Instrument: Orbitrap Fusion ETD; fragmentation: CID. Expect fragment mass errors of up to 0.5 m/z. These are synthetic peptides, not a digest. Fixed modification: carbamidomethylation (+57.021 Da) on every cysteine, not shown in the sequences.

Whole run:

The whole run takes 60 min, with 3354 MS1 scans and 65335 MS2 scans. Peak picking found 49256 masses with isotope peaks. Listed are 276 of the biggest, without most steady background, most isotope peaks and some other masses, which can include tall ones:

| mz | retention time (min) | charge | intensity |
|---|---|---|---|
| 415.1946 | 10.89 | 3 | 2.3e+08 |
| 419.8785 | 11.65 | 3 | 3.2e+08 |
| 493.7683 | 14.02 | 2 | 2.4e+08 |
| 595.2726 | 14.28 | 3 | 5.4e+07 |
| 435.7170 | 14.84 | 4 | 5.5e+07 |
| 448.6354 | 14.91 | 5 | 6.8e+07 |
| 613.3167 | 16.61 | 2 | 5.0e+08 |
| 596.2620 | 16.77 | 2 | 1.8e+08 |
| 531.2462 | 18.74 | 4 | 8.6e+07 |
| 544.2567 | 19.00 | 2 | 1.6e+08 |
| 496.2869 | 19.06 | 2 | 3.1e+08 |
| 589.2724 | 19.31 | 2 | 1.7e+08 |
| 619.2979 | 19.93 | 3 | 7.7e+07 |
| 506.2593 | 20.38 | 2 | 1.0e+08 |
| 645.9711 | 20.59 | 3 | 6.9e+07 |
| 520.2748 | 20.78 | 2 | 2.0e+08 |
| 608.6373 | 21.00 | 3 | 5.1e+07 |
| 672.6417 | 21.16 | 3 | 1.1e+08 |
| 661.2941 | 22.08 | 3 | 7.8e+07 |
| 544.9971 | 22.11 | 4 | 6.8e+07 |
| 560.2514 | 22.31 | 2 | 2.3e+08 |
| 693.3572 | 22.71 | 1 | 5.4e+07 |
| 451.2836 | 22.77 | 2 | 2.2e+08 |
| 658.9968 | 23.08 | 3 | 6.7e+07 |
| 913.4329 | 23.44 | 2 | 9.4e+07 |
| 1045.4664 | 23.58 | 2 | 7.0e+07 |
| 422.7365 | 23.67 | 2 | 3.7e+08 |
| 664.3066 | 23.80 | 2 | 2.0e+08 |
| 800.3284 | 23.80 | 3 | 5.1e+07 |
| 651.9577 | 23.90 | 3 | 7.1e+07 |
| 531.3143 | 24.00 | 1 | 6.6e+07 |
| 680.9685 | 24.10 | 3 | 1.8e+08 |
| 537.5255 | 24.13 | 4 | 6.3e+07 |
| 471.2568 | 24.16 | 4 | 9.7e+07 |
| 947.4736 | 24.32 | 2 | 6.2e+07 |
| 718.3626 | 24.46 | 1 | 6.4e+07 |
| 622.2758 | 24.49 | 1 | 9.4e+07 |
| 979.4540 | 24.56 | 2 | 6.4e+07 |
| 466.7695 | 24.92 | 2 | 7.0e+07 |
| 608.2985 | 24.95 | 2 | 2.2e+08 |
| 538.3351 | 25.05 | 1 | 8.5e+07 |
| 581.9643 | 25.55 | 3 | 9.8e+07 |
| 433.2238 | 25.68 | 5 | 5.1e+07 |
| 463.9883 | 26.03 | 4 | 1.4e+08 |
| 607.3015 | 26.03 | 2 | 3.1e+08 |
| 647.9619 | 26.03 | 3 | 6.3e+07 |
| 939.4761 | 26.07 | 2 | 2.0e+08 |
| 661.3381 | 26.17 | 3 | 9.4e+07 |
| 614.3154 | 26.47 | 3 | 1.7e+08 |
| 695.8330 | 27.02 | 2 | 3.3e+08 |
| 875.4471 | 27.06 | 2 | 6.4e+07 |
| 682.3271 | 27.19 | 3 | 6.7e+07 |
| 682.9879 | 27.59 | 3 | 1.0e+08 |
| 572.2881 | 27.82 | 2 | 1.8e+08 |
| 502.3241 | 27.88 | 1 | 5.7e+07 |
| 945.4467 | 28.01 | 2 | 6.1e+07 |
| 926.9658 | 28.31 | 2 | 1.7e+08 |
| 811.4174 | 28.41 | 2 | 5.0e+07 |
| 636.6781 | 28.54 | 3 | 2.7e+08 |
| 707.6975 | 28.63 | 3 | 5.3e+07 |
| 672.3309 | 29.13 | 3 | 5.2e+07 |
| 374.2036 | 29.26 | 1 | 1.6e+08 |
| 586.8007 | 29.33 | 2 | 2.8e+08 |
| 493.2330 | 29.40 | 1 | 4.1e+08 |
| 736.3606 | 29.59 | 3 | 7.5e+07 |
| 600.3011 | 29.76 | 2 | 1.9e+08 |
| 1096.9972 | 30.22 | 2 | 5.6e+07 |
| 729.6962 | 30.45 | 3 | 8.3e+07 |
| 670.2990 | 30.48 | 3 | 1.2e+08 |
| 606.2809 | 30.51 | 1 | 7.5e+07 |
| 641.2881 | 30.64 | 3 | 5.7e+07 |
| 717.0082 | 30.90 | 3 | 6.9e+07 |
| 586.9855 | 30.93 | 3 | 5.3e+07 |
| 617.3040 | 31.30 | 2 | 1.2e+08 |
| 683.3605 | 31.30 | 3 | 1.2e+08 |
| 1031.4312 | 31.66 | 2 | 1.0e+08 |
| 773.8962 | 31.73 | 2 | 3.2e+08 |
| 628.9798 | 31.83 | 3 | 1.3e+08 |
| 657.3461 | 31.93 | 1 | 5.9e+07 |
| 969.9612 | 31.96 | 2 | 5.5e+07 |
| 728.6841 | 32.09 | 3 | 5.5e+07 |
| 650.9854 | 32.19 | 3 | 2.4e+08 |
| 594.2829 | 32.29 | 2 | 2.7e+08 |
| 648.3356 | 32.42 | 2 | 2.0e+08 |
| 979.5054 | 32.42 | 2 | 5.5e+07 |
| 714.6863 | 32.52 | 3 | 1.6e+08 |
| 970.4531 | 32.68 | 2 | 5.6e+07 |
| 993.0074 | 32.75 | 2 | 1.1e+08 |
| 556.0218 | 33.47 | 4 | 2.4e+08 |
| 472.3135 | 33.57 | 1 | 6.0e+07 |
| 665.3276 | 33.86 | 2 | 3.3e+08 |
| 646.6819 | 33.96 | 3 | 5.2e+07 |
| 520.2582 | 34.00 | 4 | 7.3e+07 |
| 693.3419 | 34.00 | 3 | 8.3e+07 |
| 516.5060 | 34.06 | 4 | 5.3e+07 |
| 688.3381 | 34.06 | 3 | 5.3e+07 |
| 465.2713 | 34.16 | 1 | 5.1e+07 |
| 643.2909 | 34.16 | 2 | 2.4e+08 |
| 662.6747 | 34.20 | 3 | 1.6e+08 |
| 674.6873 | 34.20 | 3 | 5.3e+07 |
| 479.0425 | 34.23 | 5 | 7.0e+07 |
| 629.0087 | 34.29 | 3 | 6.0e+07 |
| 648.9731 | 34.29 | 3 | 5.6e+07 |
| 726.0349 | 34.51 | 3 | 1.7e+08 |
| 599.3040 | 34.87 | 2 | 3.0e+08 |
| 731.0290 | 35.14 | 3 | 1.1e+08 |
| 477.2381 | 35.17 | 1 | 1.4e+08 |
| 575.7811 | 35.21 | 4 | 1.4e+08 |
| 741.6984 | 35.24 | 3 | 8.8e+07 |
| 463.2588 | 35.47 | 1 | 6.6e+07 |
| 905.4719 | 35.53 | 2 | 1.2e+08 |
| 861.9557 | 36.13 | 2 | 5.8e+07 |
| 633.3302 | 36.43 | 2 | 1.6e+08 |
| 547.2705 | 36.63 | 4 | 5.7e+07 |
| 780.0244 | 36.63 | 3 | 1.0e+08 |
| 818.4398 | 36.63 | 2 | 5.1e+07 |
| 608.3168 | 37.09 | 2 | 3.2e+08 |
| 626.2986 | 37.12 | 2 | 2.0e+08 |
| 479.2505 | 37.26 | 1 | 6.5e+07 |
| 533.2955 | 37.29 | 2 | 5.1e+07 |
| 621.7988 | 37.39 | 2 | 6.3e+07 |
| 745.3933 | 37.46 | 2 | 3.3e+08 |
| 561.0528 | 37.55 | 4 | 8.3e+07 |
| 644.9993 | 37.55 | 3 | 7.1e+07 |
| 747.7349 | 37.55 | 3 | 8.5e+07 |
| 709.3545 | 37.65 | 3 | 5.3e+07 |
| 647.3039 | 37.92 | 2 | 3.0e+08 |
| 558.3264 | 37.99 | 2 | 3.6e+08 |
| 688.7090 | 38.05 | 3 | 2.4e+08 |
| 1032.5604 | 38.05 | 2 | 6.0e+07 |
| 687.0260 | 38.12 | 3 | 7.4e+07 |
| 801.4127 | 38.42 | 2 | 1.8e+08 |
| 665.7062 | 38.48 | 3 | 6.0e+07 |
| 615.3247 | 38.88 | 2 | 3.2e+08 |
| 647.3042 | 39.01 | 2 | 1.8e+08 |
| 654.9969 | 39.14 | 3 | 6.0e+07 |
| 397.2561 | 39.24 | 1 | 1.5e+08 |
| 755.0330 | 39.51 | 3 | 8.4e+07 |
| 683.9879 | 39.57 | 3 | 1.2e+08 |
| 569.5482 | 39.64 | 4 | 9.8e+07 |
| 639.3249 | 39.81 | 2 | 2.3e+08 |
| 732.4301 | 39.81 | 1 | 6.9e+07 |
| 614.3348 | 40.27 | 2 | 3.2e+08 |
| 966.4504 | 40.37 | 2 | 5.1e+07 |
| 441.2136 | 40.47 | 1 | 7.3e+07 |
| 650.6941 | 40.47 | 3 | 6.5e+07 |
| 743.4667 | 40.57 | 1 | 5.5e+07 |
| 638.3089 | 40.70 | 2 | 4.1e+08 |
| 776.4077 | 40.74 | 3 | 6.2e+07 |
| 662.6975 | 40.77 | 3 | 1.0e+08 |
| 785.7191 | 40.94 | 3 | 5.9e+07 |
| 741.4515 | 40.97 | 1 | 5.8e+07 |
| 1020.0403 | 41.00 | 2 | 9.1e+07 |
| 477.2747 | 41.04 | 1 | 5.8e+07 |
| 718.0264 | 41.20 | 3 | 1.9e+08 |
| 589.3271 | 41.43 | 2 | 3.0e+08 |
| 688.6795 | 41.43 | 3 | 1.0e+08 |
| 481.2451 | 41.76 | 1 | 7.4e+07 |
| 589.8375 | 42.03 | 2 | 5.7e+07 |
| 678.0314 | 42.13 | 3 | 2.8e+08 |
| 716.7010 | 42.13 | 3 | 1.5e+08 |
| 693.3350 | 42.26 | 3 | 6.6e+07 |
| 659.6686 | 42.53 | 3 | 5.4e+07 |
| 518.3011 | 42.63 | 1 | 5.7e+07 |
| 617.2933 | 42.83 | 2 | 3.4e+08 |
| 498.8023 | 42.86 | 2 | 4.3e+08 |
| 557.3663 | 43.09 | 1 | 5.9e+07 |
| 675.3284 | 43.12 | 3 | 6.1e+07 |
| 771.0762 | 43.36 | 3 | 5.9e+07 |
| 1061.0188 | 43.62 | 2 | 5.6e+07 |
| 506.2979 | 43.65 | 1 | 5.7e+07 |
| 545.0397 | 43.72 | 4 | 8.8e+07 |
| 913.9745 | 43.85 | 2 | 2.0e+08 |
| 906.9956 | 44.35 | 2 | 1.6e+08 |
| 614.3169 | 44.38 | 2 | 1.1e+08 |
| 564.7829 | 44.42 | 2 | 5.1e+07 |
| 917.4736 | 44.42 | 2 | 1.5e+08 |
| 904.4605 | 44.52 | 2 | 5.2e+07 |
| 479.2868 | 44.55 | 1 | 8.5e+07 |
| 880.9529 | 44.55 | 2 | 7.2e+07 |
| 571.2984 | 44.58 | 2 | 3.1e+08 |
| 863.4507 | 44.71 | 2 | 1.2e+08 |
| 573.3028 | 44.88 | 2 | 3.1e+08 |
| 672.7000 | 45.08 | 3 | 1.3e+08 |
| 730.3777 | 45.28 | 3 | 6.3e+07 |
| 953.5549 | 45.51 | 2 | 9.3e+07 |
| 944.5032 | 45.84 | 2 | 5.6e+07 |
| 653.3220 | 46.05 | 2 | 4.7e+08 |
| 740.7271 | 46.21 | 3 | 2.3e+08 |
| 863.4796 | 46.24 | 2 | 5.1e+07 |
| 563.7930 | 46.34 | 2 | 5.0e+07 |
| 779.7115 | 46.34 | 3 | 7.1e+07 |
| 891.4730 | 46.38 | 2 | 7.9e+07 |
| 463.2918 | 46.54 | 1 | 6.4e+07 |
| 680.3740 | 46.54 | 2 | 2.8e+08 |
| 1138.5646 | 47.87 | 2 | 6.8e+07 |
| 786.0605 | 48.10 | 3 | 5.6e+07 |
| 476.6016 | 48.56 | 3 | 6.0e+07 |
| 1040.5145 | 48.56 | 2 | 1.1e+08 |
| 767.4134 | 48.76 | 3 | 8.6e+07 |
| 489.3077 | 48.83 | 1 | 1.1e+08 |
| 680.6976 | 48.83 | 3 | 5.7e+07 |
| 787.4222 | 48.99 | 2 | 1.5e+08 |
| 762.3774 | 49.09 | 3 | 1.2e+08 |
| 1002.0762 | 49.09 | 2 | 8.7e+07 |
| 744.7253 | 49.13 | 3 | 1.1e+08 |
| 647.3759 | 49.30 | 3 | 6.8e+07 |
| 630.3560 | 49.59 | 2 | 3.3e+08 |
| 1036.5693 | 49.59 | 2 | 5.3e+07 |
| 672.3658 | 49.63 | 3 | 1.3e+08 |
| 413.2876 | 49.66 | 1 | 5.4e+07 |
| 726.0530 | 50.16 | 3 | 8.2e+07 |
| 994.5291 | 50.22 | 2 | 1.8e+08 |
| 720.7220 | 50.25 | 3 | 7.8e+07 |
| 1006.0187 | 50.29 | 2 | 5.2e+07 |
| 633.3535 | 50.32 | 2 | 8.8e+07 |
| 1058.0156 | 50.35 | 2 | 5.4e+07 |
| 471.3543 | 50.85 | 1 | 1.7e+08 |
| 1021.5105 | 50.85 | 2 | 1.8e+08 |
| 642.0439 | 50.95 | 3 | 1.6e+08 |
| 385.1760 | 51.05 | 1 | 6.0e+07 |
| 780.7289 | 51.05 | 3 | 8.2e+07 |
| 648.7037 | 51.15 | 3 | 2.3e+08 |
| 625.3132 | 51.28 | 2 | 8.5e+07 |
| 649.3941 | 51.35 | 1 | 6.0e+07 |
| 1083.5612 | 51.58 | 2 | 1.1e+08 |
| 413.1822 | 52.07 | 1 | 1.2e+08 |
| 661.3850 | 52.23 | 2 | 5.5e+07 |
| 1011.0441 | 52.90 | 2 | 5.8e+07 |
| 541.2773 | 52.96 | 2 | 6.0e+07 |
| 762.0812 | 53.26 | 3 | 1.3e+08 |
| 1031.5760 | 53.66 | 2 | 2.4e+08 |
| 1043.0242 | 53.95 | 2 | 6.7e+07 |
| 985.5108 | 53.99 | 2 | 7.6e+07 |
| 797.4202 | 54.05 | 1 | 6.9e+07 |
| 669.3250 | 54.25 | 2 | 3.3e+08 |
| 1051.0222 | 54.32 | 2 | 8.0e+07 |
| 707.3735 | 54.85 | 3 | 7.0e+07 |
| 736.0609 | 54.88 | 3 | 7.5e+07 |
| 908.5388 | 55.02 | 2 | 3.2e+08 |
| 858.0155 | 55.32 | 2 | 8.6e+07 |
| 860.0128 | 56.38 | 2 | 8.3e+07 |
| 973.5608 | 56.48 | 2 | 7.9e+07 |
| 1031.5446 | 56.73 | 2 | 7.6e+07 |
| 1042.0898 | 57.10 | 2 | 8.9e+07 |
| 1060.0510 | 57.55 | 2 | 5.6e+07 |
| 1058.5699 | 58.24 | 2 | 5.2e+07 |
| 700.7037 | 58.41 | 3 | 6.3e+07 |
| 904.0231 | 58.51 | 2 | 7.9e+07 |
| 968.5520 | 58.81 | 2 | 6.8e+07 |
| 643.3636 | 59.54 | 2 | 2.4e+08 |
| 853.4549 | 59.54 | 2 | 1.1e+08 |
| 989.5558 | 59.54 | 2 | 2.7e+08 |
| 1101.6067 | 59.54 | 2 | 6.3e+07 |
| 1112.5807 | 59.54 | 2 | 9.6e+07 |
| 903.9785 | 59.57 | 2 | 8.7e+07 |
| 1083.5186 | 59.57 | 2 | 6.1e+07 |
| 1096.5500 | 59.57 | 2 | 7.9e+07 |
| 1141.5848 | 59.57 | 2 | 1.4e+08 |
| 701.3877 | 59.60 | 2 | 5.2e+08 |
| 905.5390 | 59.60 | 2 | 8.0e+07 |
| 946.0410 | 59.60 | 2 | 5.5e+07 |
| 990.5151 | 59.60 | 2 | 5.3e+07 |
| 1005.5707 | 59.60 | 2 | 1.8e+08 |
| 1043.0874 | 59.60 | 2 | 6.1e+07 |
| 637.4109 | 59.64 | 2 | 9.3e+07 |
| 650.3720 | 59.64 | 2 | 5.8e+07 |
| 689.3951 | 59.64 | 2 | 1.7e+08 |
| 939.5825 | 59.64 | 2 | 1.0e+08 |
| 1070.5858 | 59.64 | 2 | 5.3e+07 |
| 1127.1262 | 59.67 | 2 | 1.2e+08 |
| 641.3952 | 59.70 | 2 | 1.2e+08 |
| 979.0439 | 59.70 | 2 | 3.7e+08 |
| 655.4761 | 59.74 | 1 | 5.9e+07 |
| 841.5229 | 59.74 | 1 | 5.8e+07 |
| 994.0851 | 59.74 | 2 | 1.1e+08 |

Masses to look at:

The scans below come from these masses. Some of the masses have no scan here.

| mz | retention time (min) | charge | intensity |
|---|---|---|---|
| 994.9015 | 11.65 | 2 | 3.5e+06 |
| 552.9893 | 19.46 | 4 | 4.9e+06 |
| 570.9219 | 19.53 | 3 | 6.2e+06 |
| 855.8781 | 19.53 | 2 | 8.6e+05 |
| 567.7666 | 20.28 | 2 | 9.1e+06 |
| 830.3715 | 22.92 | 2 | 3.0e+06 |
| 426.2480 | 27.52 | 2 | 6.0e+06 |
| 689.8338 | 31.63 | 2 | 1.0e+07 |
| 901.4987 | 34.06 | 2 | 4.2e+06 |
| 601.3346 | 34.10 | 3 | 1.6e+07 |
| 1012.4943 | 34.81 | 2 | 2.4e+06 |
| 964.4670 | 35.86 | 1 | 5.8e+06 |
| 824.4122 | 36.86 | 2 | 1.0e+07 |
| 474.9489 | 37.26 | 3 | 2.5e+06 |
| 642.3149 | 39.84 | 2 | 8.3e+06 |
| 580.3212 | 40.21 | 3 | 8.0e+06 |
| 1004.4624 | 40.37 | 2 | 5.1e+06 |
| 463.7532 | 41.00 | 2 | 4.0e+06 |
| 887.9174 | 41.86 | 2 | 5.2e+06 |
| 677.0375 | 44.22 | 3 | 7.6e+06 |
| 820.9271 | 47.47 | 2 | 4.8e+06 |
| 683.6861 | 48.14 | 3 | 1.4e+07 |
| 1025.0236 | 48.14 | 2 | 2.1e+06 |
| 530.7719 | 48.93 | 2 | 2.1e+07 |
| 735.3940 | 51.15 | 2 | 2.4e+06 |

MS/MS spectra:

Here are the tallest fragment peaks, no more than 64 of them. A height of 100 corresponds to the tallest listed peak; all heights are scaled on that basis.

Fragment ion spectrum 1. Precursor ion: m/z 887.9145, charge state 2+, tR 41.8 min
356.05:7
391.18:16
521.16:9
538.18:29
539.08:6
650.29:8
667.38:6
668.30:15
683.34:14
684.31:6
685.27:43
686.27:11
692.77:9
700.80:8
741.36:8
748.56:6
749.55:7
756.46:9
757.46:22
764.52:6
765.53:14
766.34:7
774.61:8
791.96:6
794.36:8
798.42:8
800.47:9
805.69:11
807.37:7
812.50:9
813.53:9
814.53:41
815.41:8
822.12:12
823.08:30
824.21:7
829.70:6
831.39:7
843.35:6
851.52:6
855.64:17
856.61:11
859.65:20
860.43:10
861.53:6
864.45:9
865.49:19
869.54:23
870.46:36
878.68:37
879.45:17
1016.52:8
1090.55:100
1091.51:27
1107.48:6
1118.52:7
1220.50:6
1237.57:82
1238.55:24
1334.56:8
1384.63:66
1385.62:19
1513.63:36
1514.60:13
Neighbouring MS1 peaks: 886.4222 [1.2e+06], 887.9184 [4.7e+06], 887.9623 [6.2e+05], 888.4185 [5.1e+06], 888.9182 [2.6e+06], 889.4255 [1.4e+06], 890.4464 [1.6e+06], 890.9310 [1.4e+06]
Peak annotations: 391.18 [y3 +ENE], 538.18 [y4 +F], 685.27 [y5 +F], 1334.56 [y11], 831.39 [y14^2 +IDV], 807.37 [b7], 1090.55 [b10 +SPV], 1237.57 [b11 +F], 1384.63 [b12 +F], 692.77 [b12^2], 1513.63 [b13 +E], 757.46 [b13^2], 814.53 [b14^2 +N], 521.16 [y4-NH3], 667.38 [y5-H2O], 864.45 [y7-NH3], 878.68 [prec-H2O^2], 539.08 [y4+i], 686.27 [y5+i], 1091.51 [b10+i], 1238.55 [b11+i], 1385.62 [b12+i], 1514.60 [b13+i]
Likeliest peptide: IIDVNDHSPVFFENE (secure)

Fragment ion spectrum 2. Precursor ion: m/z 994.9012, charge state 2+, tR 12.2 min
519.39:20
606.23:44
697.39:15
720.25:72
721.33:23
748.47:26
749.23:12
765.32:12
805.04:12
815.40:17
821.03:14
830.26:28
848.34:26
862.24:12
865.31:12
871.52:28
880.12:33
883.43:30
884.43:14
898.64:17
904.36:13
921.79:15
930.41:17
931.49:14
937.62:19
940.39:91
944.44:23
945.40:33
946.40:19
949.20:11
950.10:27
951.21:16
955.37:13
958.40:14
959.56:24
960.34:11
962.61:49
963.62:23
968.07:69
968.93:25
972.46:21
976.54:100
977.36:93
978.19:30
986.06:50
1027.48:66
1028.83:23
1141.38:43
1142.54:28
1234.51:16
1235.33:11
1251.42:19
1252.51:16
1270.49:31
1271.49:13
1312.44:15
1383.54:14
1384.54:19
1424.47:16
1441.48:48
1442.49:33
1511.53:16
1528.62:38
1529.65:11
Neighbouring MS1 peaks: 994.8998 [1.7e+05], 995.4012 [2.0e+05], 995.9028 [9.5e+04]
Peak annotations: 519.39 [y4], 606.23 [y5 +S], 720.25 [y6 +N], 883.43 [y7 +Y], 940.39 [y8 +G], 1027.48 [y9 +S], 1141.38 [y10 +N], 1270.49 [y11 +E], 1384.54 [y12 +N], 1441.48 [y13 +G], 1528.62 [y14 +S], 880.12 [y16^2 +TE], 848.34 [b8], 962.61 [b9 +N], 1383.54 [b13], 865.31 [y7-H2O], 1424.47 [y13-NH3], 1511.53 [y14-NH3], 830.26 [b8-H2O], 1251.42 [b12-H2O], 944.44 [b9-H2O or y17^2], 986.06 [prec-H2O^2], 721.33 [y6+i], 884.43 [y7+i], 963.62 [b9+i], 1142.54 [y10+i], 1252.51 [b12-H2O+i], 1271.49 [y11+i], 1442.49 [y13+i], 1529.65 [y14+i]
Likeliest peptide: TETESGNENSGYNSDEQK (secure)

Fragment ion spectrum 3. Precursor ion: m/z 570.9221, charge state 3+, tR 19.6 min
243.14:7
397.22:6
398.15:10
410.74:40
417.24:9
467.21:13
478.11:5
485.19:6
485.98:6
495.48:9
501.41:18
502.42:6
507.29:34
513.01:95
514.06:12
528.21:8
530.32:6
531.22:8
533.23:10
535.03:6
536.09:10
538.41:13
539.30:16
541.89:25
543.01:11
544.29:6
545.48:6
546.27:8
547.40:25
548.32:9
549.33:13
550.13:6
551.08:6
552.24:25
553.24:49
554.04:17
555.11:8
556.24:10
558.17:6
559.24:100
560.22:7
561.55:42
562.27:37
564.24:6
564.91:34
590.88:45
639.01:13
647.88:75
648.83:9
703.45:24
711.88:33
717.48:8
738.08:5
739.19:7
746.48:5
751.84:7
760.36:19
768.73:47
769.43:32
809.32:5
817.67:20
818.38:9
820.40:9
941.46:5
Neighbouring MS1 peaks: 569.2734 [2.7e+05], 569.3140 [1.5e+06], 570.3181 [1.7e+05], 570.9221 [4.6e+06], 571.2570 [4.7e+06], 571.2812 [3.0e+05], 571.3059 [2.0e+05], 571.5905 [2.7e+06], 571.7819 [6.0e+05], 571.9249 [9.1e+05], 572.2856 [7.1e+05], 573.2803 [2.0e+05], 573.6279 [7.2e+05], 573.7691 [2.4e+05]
Peak annotations: 820.40 [y7], 410.74 [y7^2], 467.21 [y8^2 +L], 547.40 [y9^2 +C], 590.88 [y10^2 +S], 647.88 [y11^2 +N], 711.88 [y12^2 +Q], 768.73 [y13^2 +N], 513.01 [y13^3], 417.24 [b4], 531.22 [b5 +N], 639.01 [y11-H2O^2], 538.41 [b10^2 or y9-H2O^2], 564.91 [prec-H2O^3]
Likeliest peptide: SSNQNSCLPSHELTH (secure)

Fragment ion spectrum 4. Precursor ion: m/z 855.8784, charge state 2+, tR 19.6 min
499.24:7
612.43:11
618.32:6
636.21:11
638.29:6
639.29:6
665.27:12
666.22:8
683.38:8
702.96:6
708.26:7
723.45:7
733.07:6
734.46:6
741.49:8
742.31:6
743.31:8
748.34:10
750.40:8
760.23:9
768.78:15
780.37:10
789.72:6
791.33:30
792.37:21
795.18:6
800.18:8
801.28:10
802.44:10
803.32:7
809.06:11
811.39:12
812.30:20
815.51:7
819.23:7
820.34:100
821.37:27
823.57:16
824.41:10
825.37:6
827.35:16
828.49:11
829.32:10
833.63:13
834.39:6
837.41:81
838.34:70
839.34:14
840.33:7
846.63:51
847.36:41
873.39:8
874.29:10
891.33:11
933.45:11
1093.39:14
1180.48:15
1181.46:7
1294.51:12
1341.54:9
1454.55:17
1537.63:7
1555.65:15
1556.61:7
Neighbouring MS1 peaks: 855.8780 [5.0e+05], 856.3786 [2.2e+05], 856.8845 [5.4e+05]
Peak annotations: 499.24 [y4], 636.21 [y5 +H], 723.45 [y6 +S], 820.34 [y7 +P], 933.45 [y8 +L], 1093.39 [y9 +C], 1180.48 [y10 +S], 1294.51 [y11 +N], 768.78 [y13^2 +NQ], 812.30 [y14^2 +S], 891.33 [b8], 1341.54 [b12], 1454.55 [b13 +L], 1555.65 [b14 +T], 760.23 [b7-H2O], 873.39 [b8-H2O], 874.29 [b8-NH3], 1537.63 [b14-H2O], 846.63 [prec-H2O^2], 821.37 [y7+i], 1181.46 [y10+i], 1556.61 [b14+i]
Likeliest peptide: SSNQNSCLPSHELTH (secure)

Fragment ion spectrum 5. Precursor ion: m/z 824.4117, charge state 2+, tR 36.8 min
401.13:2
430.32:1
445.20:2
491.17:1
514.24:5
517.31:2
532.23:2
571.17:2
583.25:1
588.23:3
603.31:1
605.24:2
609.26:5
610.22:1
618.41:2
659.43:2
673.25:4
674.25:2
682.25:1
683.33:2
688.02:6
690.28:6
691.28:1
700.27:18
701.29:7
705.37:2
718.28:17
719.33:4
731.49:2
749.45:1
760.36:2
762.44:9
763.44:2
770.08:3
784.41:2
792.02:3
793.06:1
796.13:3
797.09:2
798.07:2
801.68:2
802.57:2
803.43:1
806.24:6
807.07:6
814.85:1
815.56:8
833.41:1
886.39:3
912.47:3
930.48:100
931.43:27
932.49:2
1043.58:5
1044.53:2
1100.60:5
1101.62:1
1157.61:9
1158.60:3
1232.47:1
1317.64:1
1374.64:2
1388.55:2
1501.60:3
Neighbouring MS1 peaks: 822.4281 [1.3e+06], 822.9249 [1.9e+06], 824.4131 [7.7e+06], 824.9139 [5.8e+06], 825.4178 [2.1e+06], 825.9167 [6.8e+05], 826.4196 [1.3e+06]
Peak annotations: 430.32 [y4], 517.31 [y5 +S], 618.41 [y6 +T], 705.37 [y7 +S], 762.44 [y8 +G], 930.48 [y10 +PA], 1043.58 [y11 +L], 796.13 [y16^2], 718.28 [b7], 886.39 [b9 +PA], 1501.60 [b16], 912.47 [y10-H2O], 401.13 [b5-H2O], 700.27 [b7-H2O], 690.28 [a7], 719.33 [b7+i], 763.44 [y8+i], 931.43 [y10+i], 1044.53 [y11+i]
Likeliest peptide: GSCGGWLPAGSTSGLLK (secure)

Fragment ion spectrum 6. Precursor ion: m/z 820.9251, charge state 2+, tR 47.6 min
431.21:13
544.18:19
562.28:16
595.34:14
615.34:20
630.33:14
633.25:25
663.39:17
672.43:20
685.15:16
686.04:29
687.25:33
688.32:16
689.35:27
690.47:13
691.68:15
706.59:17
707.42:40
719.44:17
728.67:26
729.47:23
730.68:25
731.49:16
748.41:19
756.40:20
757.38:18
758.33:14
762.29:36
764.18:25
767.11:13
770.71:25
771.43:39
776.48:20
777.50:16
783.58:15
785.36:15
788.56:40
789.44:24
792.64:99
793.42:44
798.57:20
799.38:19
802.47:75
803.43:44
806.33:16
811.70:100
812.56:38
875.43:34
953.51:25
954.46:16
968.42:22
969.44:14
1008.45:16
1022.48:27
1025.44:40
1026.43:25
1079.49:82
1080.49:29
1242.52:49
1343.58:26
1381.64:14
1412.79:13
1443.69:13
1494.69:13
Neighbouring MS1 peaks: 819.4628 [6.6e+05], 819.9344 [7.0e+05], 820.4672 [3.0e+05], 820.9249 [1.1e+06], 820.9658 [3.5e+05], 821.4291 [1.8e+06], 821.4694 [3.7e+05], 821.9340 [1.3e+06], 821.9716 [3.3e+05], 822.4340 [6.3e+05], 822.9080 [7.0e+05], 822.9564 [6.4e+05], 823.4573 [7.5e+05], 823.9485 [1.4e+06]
Peak annotations: 633.25 [y5], 762.29 [y6 +E], 875.43 [y7 +L], 1022.48 [y8 +F], 1079.49 [y9 +G], 1242.52 [y10 +Y], 1343.58 [y11 +T], 672.43 [y11^2], 562.28 [b5], 1008.45 [b9], 1381.64 [b12 +EED], 1494.69 [b13 +L], 544.18 [b5-H2O], 748.41 [b7-H2O], 811.70 [prec-H2O^2], 1080.49 [y9+i]
Likeliest peptide: LALTYGFLEEEDLK (secure)

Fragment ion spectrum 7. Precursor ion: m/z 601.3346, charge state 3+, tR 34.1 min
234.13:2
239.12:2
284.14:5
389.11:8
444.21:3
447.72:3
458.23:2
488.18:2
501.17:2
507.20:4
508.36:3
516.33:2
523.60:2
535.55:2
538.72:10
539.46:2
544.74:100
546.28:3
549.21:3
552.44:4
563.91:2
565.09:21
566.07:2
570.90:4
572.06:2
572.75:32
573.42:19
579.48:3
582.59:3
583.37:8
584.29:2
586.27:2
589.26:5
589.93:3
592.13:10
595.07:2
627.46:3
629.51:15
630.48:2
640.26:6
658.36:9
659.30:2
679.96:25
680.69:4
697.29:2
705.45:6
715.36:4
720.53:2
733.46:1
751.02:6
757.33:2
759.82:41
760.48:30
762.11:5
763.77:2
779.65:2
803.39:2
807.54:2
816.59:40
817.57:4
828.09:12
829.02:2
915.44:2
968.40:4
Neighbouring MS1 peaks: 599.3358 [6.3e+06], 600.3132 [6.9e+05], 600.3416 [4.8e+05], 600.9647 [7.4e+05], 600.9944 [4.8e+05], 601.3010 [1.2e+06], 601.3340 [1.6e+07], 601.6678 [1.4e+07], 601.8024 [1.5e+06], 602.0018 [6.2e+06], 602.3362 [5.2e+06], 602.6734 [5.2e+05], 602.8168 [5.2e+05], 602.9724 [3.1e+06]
Peak annotations: 589.26 [y5], 572.75 [y11^2], 629.51 [y12^2 +I], 679.96 [y13^2 +T], 759.82 [y14^2 +C], 816.59 [y15^2 +I], 284.14 [b3 +GII], 444.21 [b4 +C], 658.36 [b6 +TI], 715.36 [b7 +G], 538.72 [y15-H2O^3], 640.26 [b6-H2O], 697.29 [b7-H2O], 544.74 [y10^2 or y15^3], 659.30 [b6+i]
Likeliest peptide: GIICTIGPASRSVETLK (secure)

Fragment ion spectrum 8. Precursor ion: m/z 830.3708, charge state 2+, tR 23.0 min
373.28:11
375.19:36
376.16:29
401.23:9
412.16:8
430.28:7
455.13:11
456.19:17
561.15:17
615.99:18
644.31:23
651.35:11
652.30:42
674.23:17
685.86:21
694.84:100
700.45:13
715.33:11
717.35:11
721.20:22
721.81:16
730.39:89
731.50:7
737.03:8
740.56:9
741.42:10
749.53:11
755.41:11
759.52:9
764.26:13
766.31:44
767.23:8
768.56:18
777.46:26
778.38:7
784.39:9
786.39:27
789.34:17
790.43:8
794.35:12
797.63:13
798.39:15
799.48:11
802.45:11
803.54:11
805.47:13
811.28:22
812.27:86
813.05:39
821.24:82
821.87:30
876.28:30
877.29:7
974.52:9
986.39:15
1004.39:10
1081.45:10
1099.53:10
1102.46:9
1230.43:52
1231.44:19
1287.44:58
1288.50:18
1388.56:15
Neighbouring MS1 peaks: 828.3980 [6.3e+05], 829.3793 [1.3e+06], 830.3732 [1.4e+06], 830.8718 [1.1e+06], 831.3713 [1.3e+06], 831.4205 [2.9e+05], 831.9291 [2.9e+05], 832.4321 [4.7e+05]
Peak annotations: 401.23 [y4], 561.15 [y5 +C], 674.23 [y6 +I], 789.34 [y7 +D], 876.28 [y8 +S], 1004.39 [y9 +Q], 1230.43 [y11 +PE], 615.99 [y11^2], 1287.44 [y12 +G], 644.31 [y12^2], 1388.56 [y13 +T], 694.84 [y13^2], 730.39 [y14^2 +A], 373.28 [b4], 430.28 [b5 +G], 784.39 [b8 +PEQ], 986.39 [b10 +SD], 1099.53 [b11 +I], 412.16 [b5-H2O], 766.31 [b8-H2O], 1081.45 [b11-H2O], 821.24 [prec-H2O^2], 790.43 [y7+i], 877.29 [y8+i], 1231.44 [y11+i], 1288.50 [y12+i]
Likeliest peptide: SLATGPEQSDICHTGS (secure)

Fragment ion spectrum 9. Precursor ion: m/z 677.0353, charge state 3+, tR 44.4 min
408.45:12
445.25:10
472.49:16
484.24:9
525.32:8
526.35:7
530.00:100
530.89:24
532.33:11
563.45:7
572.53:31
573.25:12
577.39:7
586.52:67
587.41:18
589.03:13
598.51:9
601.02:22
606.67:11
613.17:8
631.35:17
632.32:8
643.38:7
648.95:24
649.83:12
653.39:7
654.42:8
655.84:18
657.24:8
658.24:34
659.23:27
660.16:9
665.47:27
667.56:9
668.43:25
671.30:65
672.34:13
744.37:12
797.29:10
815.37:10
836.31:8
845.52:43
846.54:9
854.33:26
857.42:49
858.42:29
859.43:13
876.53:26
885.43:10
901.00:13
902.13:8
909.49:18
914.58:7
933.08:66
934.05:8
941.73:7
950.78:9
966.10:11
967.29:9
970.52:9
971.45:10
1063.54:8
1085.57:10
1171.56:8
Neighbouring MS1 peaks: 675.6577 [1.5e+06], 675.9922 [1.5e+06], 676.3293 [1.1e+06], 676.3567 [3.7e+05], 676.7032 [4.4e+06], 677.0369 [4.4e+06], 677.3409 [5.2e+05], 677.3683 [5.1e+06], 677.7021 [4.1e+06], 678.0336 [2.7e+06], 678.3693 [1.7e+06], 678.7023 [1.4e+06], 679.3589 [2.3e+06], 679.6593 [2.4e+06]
Peak annotations: 857.42 [y7], 970.52 [y8 +L], 836.31 [y15^2], 914.58 [y17^2 +GV], 971.45 [b10], 530.00 [b11^2 +S], 1171.56 [b12 +L], 586.52 [b12^2], 941.73 [b18^2], 577.39 [b12-H2O^2], 744.37 [y6 or b8], 858.42 [y7+i]
Likeliest peptide: VTGVTTQGVKSLLTSM(+15.99)YVK picked at isotope +1 (favoured) / VTGVTTQ(+0.98)GVKSLLTSM(+15.99)YVK (outside chance)
The extra dalton could be deamidation or an isotope peak.

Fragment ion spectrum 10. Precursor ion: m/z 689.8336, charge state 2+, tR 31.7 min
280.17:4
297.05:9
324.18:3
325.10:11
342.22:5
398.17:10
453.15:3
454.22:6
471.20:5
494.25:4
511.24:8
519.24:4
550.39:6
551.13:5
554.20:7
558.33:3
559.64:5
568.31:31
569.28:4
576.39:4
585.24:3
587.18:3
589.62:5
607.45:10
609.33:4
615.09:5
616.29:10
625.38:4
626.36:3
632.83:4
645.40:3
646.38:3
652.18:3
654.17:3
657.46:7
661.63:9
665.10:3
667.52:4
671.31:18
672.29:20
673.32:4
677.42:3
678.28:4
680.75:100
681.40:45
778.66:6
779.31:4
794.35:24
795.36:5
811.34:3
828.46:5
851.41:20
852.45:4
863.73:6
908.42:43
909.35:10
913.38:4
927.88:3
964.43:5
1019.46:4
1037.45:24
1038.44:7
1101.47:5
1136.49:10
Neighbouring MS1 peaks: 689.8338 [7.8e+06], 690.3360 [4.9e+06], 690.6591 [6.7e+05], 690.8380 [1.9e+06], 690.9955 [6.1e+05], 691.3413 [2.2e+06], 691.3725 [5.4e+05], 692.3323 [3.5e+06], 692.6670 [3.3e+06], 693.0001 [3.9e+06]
Peak annotations: 398.17 [y3 +HLE], 511.24 [y4 +L], 568.31 [y5 +G], 794.35 [y7 +PE], 851.41 [y8 +G], 908.42 [y9 +G], 1037.45 [y10 +E], 519.24 [y10^2], 1136.49 [y11 +V], 342.22 [b3 +QNV], 471.20 [b4 +E], 585.24 [b6 +GG], 811.34 [b8 +PE], 616.29 [b12^2], 1019.46 [y10-H2O], 324.18 [b3-H2O], 325.10 [b3-NH3], 453.15 [b4-H2O], 454.22 [b4-NH3], 964.43 [b10-NH3], 1101.47 [b11-NH3], 607.45 [b12-H2O^2], 680.75 [prec-H2O^2], 569.28 [y5+i], 795.36 [y7+i], 852.45 [y8+i], 909.35 [y9+i], 1038.44 [y10+i]
Likeliest peptide: QNVEGGPEGLHLE (secure)

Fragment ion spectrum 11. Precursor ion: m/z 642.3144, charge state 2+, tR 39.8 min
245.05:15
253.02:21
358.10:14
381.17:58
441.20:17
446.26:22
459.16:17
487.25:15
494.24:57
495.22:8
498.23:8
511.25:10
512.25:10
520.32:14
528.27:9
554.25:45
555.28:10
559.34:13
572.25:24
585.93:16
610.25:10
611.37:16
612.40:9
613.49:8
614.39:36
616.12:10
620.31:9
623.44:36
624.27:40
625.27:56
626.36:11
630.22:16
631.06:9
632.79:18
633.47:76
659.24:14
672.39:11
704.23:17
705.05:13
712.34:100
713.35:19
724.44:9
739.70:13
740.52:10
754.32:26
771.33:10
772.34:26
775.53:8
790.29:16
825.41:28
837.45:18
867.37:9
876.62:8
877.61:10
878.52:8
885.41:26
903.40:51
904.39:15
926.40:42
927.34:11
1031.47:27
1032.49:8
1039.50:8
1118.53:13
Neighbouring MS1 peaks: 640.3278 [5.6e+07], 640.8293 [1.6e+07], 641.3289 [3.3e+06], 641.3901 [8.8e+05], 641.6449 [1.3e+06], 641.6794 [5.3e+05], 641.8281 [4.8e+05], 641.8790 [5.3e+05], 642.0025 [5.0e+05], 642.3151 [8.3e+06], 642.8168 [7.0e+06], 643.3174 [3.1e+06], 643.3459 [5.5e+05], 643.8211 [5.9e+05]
Peak annotations: 253.02 [y2 +SM(+15.99)], 381.17 [y3 +K], 494.24 [y4 +L], 625.27 [y5 +M], 712.34 [y6 +S], 825.41 [y7 +L], 926.40 [y8 +T], 1039.50 [y9 +I], 520.32 [y9^2], 245.05 [b2 +DE], 358.10 [b3 +I], 459.16 [b4 +T], 572.25 [b5 +L], 659.24 [b6 +S], 790.29 [b7 +M], 903.40 [b8 +L], 1031.47 [b9 +K], 1118.53 [b10 +S], 441.20 [b4-H2O], 554.25 [b5-H2O], 772.34 [b7-H2O], 885.41 [b8-H2O], 633.47 [prec-H2O^2], 495.22 [y4+i], 555.28 [b5-H2O+i], 626.36 [y5+i], 713.35 [y6+i], 904.39 [b8+i], 927.34 [y8+i], 1032.49 [b9+i]
Likeliest peptide: DEITLSMLKSM(+15.99) (secure)

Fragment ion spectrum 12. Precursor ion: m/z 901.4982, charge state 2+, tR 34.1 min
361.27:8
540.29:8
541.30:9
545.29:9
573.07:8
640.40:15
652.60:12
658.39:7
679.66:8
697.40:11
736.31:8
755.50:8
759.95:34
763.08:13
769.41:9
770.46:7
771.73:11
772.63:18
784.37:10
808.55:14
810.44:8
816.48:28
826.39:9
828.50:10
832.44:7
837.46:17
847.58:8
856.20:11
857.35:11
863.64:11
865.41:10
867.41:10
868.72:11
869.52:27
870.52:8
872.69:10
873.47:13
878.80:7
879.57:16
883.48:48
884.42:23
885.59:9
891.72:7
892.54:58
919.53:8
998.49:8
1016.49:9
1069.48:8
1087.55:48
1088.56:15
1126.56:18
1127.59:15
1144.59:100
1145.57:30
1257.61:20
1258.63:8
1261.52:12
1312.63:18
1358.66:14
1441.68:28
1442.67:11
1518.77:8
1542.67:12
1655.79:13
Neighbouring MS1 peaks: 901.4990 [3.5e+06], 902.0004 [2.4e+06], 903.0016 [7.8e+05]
Same neutral mass as scan 7, in a different charge state and at about the same time. Shared peaks include scan 7's y11^2, y14^2 and y15^2.
Peak annotations: 361.27 [y3 +TLK], 832.44 [y7], 919.53 [y8 +S], 1087.55 [y10 +PA], 1144.59 [y11 +G], 573.07 [y11^2], 1257.61 [y12 +I], 1358.66 [y13 +T], 1518.77 [y14 +C], 759.95 [y14^2], 816.48 [y15^2 +I], 873.47 [y16^2 +I], 545.29 [b5], 883.48 [b9], 1126.56 [b11 +SR], 1312.63 [b13 +SV], 1441.68 [b14 +E], 1542.67 [b15 +T], 1655.79 [b16 +L], 828.50 [b16^2], 1069.48 [y10-H2O], 640.40 [b6-H2O], 697.40 [b7-H2O], 865.41 [b9-H2O], 784.37 [a8], 892.54 [prec-H2O^2], 884.42 [b9+i], 1088.56 [y10+i], 1145.57 [y11+i], 1258.63 [y12+i], 1442.67 [b14+i]
Likeliest peptide: GIICTIGPASRSVETLK (secure)

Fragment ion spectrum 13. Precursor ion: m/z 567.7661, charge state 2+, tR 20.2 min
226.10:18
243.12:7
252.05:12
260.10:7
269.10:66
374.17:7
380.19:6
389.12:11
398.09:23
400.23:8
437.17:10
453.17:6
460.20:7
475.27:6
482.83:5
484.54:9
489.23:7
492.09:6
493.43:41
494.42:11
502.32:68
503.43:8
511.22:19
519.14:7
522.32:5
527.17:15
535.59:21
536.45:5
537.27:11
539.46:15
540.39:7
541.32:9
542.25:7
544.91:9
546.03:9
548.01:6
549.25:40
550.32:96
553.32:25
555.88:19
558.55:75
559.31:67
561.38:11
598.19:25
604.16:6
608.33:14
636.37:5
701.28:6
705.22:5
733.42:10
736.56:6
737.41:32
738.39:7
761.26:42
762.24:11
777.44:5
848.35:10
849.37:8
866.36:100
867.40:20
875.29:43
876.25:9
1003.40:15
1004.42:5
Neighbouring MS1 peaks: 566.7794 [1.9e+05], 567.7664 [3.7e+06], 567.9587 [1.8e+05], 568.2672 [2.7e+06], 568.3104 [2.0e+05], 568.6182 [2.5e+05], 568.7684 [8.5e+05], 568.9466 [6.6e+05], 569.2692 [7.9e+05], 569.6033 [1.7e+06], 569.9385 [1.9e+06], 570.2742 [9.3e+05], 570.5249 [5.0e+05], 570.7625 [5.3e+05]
Peak annotations: 260.10 [y2 +KL], 374.17 [y3 +N], 537.27 [y4 +Y], 608.33 [y5 +A], 737.41 [y6 +E], 866.36 [y7 +E], 269.10 [b2 +MH], 398.09 [b3 +E], 527.17 [b4 +E], 598.19 [b5 +A], 761.26 [b6 +Y], 875.29 [b7 +N], 243.12 [y2-NH3], 848.35 [y7-H2O], 252.05 [b2-NH3], 380.19 [b3-H2O], 502.32 [y8^2 or b8^2], 1003.40 [b8 or y8], 558.55 [prec-H2O^2], 738.39 [y6+i], 762.24 [b6+i], 867.40 [y7+i], 876.25 [b7+i]
Likeliest peptide: MHEEAYNKL (secure)

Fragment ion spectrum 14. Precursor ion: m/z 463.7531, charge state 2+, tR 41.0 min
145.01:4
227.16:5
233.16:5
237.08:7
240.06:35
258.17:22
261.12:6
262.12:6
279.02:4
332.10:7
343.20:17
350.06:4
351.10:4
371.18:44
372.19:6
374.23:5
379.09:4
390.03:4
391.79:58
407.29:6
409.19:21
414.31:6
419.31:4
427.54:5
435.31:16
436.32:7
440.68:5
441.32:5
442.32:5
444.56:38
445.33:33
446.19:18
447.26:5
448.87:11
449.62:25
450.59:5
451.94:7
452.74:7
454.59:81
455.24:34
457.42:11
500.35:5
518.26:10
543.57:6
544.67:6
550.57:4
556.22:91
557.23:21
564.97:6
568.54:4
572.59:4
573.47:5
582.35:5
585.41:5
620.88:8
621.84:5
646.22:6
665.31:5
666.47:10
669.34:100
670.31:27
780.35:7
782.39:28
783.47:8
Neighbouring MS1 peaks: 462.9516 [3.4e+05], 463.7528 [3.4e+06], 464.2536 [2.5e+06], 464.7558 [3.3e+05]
Peak annotations: 262.12 [y2 +DK], 409.19 [y3 +F], 556.22 [y4 +F], 669.34 [y5 +I], 782.39 [y6 +I], 391.79 [y6^2], 435.31 [y7^2 +S], 145.01 [b2 +GS], 258.17 [b3 +I], 371.18 [b4 +I], 518.26 [b5 +F], 665.31 [b6 +F], 780.35 [b7 +D], 240.06 [b3-H2O], 500.35 [b5-H2O], 343.20 [a4], 454.59 [prec-H2O^2], 372.19 [b4+i], 557.23 [y4+i], 670.31 [y5+i], 783.47 [y6+i]
Likeliest peptide: GSIIFFDK (secure)

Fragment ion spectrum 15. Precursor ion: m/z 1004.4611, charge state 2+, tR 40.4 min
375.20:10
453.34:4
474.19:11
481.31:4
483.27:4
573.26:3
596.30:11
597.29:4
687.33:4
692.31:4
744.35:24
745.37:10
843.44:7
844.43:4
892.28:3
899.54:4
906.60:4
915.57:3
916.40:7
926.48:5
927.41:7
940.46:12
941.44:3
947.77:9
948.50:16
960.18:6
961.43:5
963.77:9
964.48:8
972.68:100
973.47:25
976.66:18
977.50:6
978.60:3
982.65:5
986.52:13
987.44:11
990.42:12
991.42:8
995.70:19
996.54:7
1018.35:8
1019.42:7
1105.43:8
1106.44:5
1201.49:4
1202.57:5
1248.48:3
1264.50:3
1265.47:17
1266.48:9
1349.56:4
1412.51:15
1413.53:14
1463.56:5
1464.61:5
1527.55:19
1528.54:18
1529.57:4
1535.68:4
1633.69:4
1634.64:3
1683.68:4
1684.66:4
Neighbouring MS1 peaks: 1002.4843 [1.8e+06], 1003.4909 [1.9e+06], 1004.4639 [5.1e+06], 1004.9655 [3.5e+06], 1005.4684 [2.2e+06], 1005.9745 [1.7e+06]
Peak annotations: 375.20 [y3 +RAE], 474.19 [y4 +V], 573.26 [y5 +V], 687.33 [y6 +N], 744.35 [y7 +G], 843.44 [y8 +V], 990.42 [y9 +M(+15.99)], 1105.43 [y10 +D], 1265.47 [y11 +C], 1412.51 [y12 +F], 1527.55 [y13 +D], 1683.68 [y15 +GV], 899.54 [y16^2 +N], 947.77 [y17^2 +P], 481.31 [b5], 596.30 [b6 +D], 1018.35 [b9 +FCD], 1264.50 [b11 +M(+15.99)V], 1633.69 [b15], 1248.48 [y11-NH3], 453.34 [a5], 995.70 [prec-H2O^2], 597.29 [b6+i], 745.37 [y7+i], 844.43 [y8+i], 991.42 [y9+i], 1106.44 [y10+i], 1266.48 [y11+i], 1413.53 [y12+i], 1528.54 [y13+i], 1634.64 [b15+i], 1684.66 [y15+i]
Likeliest peptide: LPNGVDFCDM(+15.99)VGNVVRAE (probable)

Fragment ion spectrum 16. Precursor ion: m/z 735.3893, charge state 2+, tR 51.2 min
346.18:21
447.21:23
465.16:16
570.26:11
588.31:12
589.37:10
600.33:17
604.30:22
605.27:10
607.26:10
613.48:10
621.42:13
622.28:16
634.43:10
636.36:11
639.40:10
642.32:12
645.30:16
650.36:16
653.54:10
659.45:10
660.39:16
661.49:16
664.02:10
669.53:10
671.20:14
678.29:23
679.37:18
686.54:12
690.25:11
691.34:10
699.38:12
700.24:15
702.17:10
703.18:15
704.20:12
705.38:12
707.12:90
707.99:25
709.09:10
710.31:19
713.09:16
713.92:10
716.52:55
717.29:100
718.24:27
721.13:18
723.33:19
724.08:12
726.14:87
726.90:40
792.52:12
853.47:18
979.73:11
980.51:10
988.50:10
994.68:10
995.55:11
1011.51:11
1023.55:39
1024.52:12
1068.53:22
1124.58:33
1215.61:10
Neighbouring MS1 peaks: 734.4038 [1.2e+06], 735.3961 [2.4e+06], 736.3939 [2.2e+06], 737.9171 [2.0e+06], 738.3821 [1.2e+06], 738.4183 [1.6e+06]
Peak annotations: none made
Likeliest peptide: unidentified

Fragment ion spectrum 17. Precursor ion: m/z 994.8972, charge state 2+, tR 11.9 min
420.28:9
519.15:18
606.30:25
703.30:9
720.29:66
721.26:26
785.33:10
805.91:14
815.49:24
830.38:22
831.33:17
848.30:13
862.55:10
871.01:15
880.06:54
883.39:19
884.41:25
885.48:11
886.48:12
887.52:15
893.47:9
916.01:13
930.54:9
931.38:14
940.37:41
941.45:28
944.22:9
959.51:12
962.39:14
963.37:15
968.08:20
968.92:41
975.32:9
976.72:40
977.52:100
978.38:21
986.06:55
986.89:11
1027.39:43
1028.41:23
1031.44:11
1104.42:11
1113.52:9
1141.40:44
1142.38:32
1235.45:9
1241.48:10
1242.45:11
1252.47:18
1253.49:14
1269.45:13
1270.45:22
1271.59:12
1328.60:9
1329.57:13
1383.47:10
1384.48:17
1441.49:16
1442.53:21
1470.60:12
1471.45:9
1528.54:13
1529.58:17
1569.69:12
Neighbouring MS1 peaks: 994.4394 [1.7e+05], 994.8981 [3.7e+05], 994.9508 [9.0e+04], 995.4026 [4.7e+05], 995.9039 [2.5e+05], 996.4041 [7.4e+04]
Same precursor as scan 2 and at about the same time. Shared peaks include scan 2's y8, y9, y10, y11, y12, y13, y14 and y16^2.
Peak annotations: 519.15 [y4], 606.30 [y5 +S], 720.29 [y6 +N], 883.39 [y7 +Y], 940.37 [y8 +G], 1027.39 [y9 +S], 1141.40 [y10 +N], 1270.45 [y11 +E], 1384.48 [y12 +N], 1441.49 [y13 +G], 1528.54 [y14 +S], 880.06 [y16^2 +TE], 848.30 [b8], 962.39 [b9 +N], 1269.45 [b12 +SGY], 1383.47 [b13 +N], 1470.60 [b14 +S], 703.30 [y6-NH3], 830.38 [b8-H2O], 1031.44 [b10-H2O], 1241.48 [a12], 1442.53 [a14], 1252.47 [y11-H2O or b12-NH3], 986.06 [prec-H2O^2], 941.45 [y8+i], 1028.41 [y9+i], 1142.38 [y10+i], 1271.59 [y11+i], 1471.45 [b14+i]
Likeliest peptide: TETESGNENSGYNSDEQK (probable)

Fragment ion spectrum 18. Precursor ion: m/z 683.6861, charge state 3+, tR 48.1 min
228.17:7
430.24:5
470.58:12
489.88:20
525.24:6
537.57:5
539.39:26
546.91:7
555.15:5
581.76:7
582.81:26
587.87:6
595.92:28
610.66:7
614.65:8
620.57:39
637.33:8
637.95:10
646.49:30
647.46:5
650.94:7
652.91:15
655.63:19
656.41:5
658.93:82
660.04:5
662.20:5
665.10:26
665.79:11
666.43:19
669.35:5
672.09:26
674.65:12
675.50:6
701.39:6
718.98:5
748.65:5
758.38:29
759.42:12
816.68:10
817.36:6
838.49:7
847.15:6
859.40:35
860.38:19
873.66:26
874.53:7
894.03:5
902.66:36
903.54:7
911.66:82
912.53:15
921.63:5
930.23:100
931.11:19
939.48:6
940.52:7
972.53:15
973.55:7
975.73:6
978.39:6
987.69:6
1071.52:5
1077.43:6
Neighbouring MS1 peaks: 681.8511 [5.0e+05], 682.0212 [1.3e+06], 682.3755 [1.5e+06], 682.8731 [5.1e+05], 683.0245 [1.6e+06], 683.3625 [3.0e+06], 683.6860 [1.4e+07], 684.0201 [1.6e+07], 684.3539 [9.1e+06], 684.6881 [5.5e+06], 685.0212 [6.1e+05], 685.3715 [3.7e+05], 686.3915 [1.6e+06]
Peak annotations: 701.39 [y6], 758.38 [y7 +G], 859.40 [y8 +T], 430.24 [y8^2], 972.53 [y9 +L], 1071.52 [y10 +V], 718.98 [y13^2 +HLD], 847.15 [y15^2 +QQ], 911.66 [y16^2 +E], 975.73 [y17^2 +Q], 228.17 [b2 +VQ], 978.39 [b8], 489.88 [b8^2], 1077.43 [b9 +V], 539.39 [b9^2], 595.92 [b10^2 +L], 646.49 [b11^2 +T], 674.65 [b12^2 +G], 748.65 [b13^2 +F], 873.66 [b15^2 +HL], 582.81 [b15^3], 930.23 [b16^2 +L], 620.57 [b16^3], 987.69 [b17^2 +D], 658.93 [b17^3], 902.66 [y16-H2O^2], 665.79 [b12-H2O^2], 759.42 [y7+i], 860.38 [y8+i], 973.55 [y9+i]
Likeliest peptide: VQEQQHLDVLTGFHLLDG (secure)

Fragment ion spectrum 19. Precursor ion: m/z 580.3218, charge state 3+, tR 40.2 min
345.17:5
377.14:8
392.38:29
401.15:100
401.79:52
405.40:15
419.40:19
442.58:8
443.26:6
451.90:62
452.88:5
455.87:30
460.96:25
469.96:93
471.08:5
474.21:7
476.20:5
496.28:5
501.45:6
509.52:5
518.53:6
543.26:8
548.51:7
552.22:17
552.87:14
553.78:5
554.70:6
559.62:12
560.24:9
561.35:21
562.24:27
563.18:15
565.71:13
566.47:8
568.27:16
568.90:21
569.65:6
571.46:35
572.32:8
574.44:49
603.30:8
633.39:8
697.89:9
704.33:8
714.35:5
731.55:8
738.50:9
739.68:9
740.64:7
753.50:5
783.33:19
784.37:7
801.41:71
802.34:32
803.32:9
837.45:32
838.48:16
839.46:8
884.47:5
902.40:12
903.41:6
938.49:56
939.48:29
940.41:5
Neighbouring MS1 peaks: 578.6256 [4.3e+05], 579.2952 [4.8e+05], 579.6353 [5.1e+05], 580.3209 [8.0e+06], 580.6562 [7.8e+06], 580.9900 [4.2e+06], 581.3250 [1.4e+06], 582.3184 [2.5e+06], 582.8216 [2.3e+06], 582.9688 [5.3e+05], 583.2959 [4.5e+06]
Peak annotations: 345.17 [y3 +GLR], 474.21 [y4 +E], 603.30 [y5 +E], 704.33 [y6 +T], 801.41 [y7 +P], 401.15 [y7^2], 902.40 [y8 +T], 451.90 [y8^2], 501.45 [y9^2 +V], 568.27 [b5], 738.50 [b7 +GL], 837.45 [b8 +V], 419.40 [b8^2], 938.49 [b9 +T], 469.96 [b9^2], 518.53 [b10^2 +P], 568.90 [b11^2 +T], 633.39 [b12^2 +E], 697.89 [b13^2 +E], 460.96 [b9-H2O^2], 783.33 [y7-H2O or b15^2], 574.44 [prec-H2O^3], 802.34 [y7+i], 838.48 [b8+i], 903.41 [y8+i], 939.48 [b9+i]
Likeliest peptide: FLGHLGLVTPTEEGLR (secure)

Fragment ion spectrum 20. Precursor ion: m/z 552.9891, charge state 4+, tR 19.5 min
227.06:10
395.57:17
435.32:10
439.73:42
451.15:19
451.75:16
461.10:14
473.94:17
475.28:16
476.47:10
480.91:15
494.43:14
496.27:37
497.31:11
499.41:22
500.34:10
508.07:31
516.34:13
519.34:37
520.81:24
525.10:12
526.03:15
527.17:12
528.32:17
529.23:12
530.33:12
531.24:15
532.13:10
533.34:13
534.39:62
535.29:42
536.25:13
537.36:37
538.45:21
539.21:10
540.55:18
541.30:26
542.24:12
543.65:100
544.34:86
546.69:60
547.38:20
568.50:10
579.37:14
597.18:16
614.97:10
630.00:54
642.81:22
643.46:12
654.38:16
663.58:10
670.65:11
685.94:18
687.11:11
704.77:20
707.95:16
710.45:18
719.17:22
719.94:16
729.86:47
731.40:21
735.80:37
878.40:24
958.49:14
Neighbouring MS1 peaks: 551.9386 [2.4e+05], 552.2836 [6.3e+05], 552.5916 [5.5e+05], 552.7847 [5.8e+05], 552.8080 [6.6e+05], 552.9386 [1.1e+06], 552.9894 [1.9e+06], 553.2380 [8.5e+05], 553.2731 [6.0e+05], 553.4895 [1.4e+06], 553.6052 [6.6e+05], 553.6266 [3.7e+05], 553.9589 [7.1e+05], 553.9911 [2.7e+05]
Peak annotations: 496.27 [y4], 654.38 [y6 +SA], 537.36 [y10^2], 710.45 [y13^2 +CGE], 597.18 [b10^2], 670.65 [b11^2 +F], 497.31 [y4+i]
Likeliest peptide: PCRCSECGEGFSQSAHLAR (probable)

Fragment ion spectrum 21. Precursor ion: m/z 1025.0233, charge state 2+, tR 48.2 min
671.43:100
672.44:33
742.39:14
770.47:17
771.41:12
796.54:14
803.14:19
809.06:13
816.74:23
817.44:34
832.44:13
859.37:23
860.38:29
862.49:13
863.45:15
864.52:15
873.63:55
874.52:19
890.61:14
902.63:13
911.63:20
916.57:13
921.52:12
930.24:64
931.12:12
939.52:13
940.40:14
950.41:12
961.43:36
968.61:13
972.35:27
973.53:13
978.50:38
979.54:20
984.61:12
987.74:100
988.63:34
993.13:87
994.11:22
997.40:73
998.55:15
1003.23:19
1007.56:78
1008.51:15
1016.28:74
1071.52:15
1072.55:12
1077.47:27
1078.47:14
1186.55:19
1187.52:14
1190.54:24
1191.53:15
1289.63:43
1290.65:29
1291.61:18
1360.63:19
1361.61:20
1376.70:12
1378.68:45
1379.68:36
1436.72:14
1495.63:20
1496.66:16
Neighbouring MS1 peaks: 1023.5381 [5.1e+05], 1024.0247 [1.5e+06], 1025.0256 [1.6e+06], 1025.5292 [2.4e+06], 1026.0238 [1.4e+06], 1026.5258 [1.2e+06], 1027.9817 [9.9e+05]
The same neutral mass as scan 18, in a different charge state and at about the same time. The peaks in common include that scan's b8, b9, b15^2, b17^2, y8, y9, y10 and y16^2.
Peak annotations: 859.37 [y8], 972.35 [y9 +L], 1071.52 [y10 +V], 1186.55 [y11 +D], 1436.72 [y13 +HL], 911.63 [y16^2 +EQQ], 863.45 [b7], 978.50 [b8 +D], 1077.47 [b9 +V], 1190.54 [b10 +L], 1495.63 [b13 +TGF], 873.63 [b15^2 +HL], 987.74 [b17^2 +LD], 961.43 [b8-NH3], 950.41 [a8], 1016.28 [prec-H2O^2], 973.53 [y9+i], 979.54 [b8+i], 1072.55 [y10+i], 1078.47 [b9+i], 1187.52 [y11+i], 1191.53 [b10+i], 1496.66 [b13+i]
Likeliest peptide: VQEQQHLDVLTGFHLLDG (secure)

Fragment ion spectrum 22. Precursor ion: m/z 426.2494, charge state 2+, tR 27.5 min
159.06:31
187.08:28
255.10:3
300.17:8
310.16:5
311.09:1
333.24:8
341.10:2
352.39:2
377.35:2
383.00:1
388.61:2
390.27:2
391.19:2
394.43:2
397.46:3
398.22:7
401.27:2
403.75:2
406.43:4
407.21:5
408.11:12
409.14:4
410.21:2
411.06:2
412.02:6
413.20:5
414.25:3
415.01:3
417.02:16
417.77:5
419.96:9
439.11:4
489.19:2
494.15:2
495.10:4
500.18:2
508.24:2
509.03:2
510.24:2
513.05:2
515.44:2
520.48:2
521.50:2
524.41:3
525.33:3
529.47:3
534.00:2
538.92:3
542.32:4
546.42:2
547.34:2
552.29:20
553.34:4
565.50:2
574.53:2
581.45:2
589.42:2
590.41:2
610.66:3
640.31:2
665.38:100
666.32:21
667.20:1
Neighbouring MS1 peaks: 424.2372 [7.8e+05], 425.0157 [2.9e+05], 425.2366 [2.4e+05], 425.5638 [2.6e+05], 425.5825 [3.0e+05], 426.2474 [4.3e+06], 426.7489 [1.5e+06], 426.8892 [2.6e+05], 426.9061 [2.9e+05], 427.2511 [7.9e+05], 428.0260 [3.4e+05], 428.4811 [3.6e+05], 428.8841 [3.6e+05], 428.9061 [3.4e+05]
Peak annotations: 310.16 [y2 +YK], 439.11 [y3 +E], 552.29 [y4 +I], 665.38 [y5 +I], 187.08 [b2 +SV], 300.17 [b3 +I], 542.32 [b5 +IE], 159.06 [a2], 417.02 [prec-H2O^2], 553.34 [y4+i], 666.32 [y5+i]
Likeliest peptide: SVIIEYK (secure)

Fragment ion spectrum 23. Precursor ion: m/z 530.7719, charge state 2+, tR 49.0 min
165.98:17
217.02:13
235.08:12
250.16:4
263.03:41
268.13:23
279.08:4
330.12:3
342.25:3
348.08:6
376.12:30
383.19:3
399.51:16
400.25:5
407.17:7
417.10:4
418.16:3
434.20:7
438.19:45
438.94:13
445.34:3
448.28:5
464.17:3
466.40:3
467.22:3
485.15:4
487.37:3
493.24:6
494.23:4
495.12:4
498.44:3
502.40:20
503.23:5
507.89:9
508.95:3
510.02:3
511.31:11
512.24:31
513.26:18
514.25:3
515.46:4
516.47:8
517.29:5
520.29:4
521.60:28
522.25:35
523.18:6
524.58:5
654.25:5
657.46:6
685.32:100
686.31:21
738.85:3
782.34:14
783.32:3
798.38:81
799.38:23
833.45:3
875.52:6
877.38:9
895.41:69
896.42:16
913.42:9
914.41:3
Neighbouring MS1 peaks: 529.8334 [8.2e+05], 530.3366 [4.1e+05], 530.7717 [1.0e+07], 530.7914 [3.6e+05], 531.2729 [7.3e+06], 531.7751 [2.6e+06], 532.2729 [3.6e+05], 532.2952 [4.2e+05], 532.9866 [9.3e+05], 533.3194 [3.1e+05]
Peak annotations: 165.98 [y1 +F], 279.08 [y2 +L], 407.17 [y3 +K], 522.25 [y4 +D], 685.32 [y5 +Y], 798.38 [y6 +I], 913.42 [y7 +D], 263.03 [b2 +FD], 376.12 [b3 +I], 654.25 [b5 +YD], 782.34 [b6 +K], 895.41 [b7 +L], 877.38 [b7-H2O], 235.08 [a2], 348.08 [a3], 521.60 [prec-H2O^2], 523.18 [y4+i], 686.31 [y5+i], 783.32 [b6+i], 799.38 [y6+i], 914.41 [y7+i]
Likeliest peptide: FDIYDKLF (secure)

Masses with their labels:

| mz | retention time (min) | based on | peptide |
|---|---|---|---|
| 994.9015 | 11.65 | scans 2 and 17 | TETESGNENSGYNSDEQK |
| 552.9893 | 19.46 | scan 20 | PCRCSECGEGFSQSAHLAR |
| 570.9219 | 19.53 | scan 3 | SSNQNSCLPSHELTH |
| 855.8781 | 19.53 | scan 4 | SSNQNSCLPSHELTH |
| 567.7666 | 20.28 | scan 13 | MHEEAYNKL |
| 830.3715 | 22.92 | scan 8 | SLATGPEQSDICHTGS |
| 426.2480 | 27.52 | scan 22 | SVIIEYK |
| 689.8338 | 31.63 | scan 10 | QNVEGGPEGLHLE |
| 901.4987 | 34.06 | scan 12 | GIICTIGPASRSVETLK |
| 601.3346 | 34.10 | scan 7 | GIICTIGPASRSVETLK |
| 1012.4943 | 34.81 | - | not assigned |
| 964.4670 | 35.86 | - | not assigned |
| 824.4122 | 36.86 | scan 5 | GSCGGWLPAGSTSGLLK |
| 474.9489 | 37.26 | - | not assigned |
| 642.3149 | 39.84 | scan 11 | DEITLSMLKSM(+15.99) |
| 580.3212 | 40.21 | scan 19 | FLGHLGLVTPTEEGLR |
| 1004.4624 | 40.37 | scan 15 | LPNGVDFCDM(+15.99)VGNVVRAE |
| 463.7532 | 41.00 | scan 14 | GSIIFFDK |
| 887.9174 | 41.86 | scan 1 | IIDVNDHSPVFFENE |
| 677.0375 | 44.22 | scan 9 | VTGVTTQGVKSLLTSM(+15.99)YVK picked at isotope +1 (uncertain) |
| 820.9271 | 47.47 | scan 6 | LALTYGFLEEEDLK |
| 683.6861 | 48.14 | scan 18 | VQEQQHLDVLTGFHLLDG |
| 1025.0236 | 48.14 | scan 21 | VQEQQHLDVLTGFHLLDG |
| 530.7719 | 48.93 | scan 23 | FDIYDKLF |
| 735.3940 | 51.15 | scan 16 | not assigned |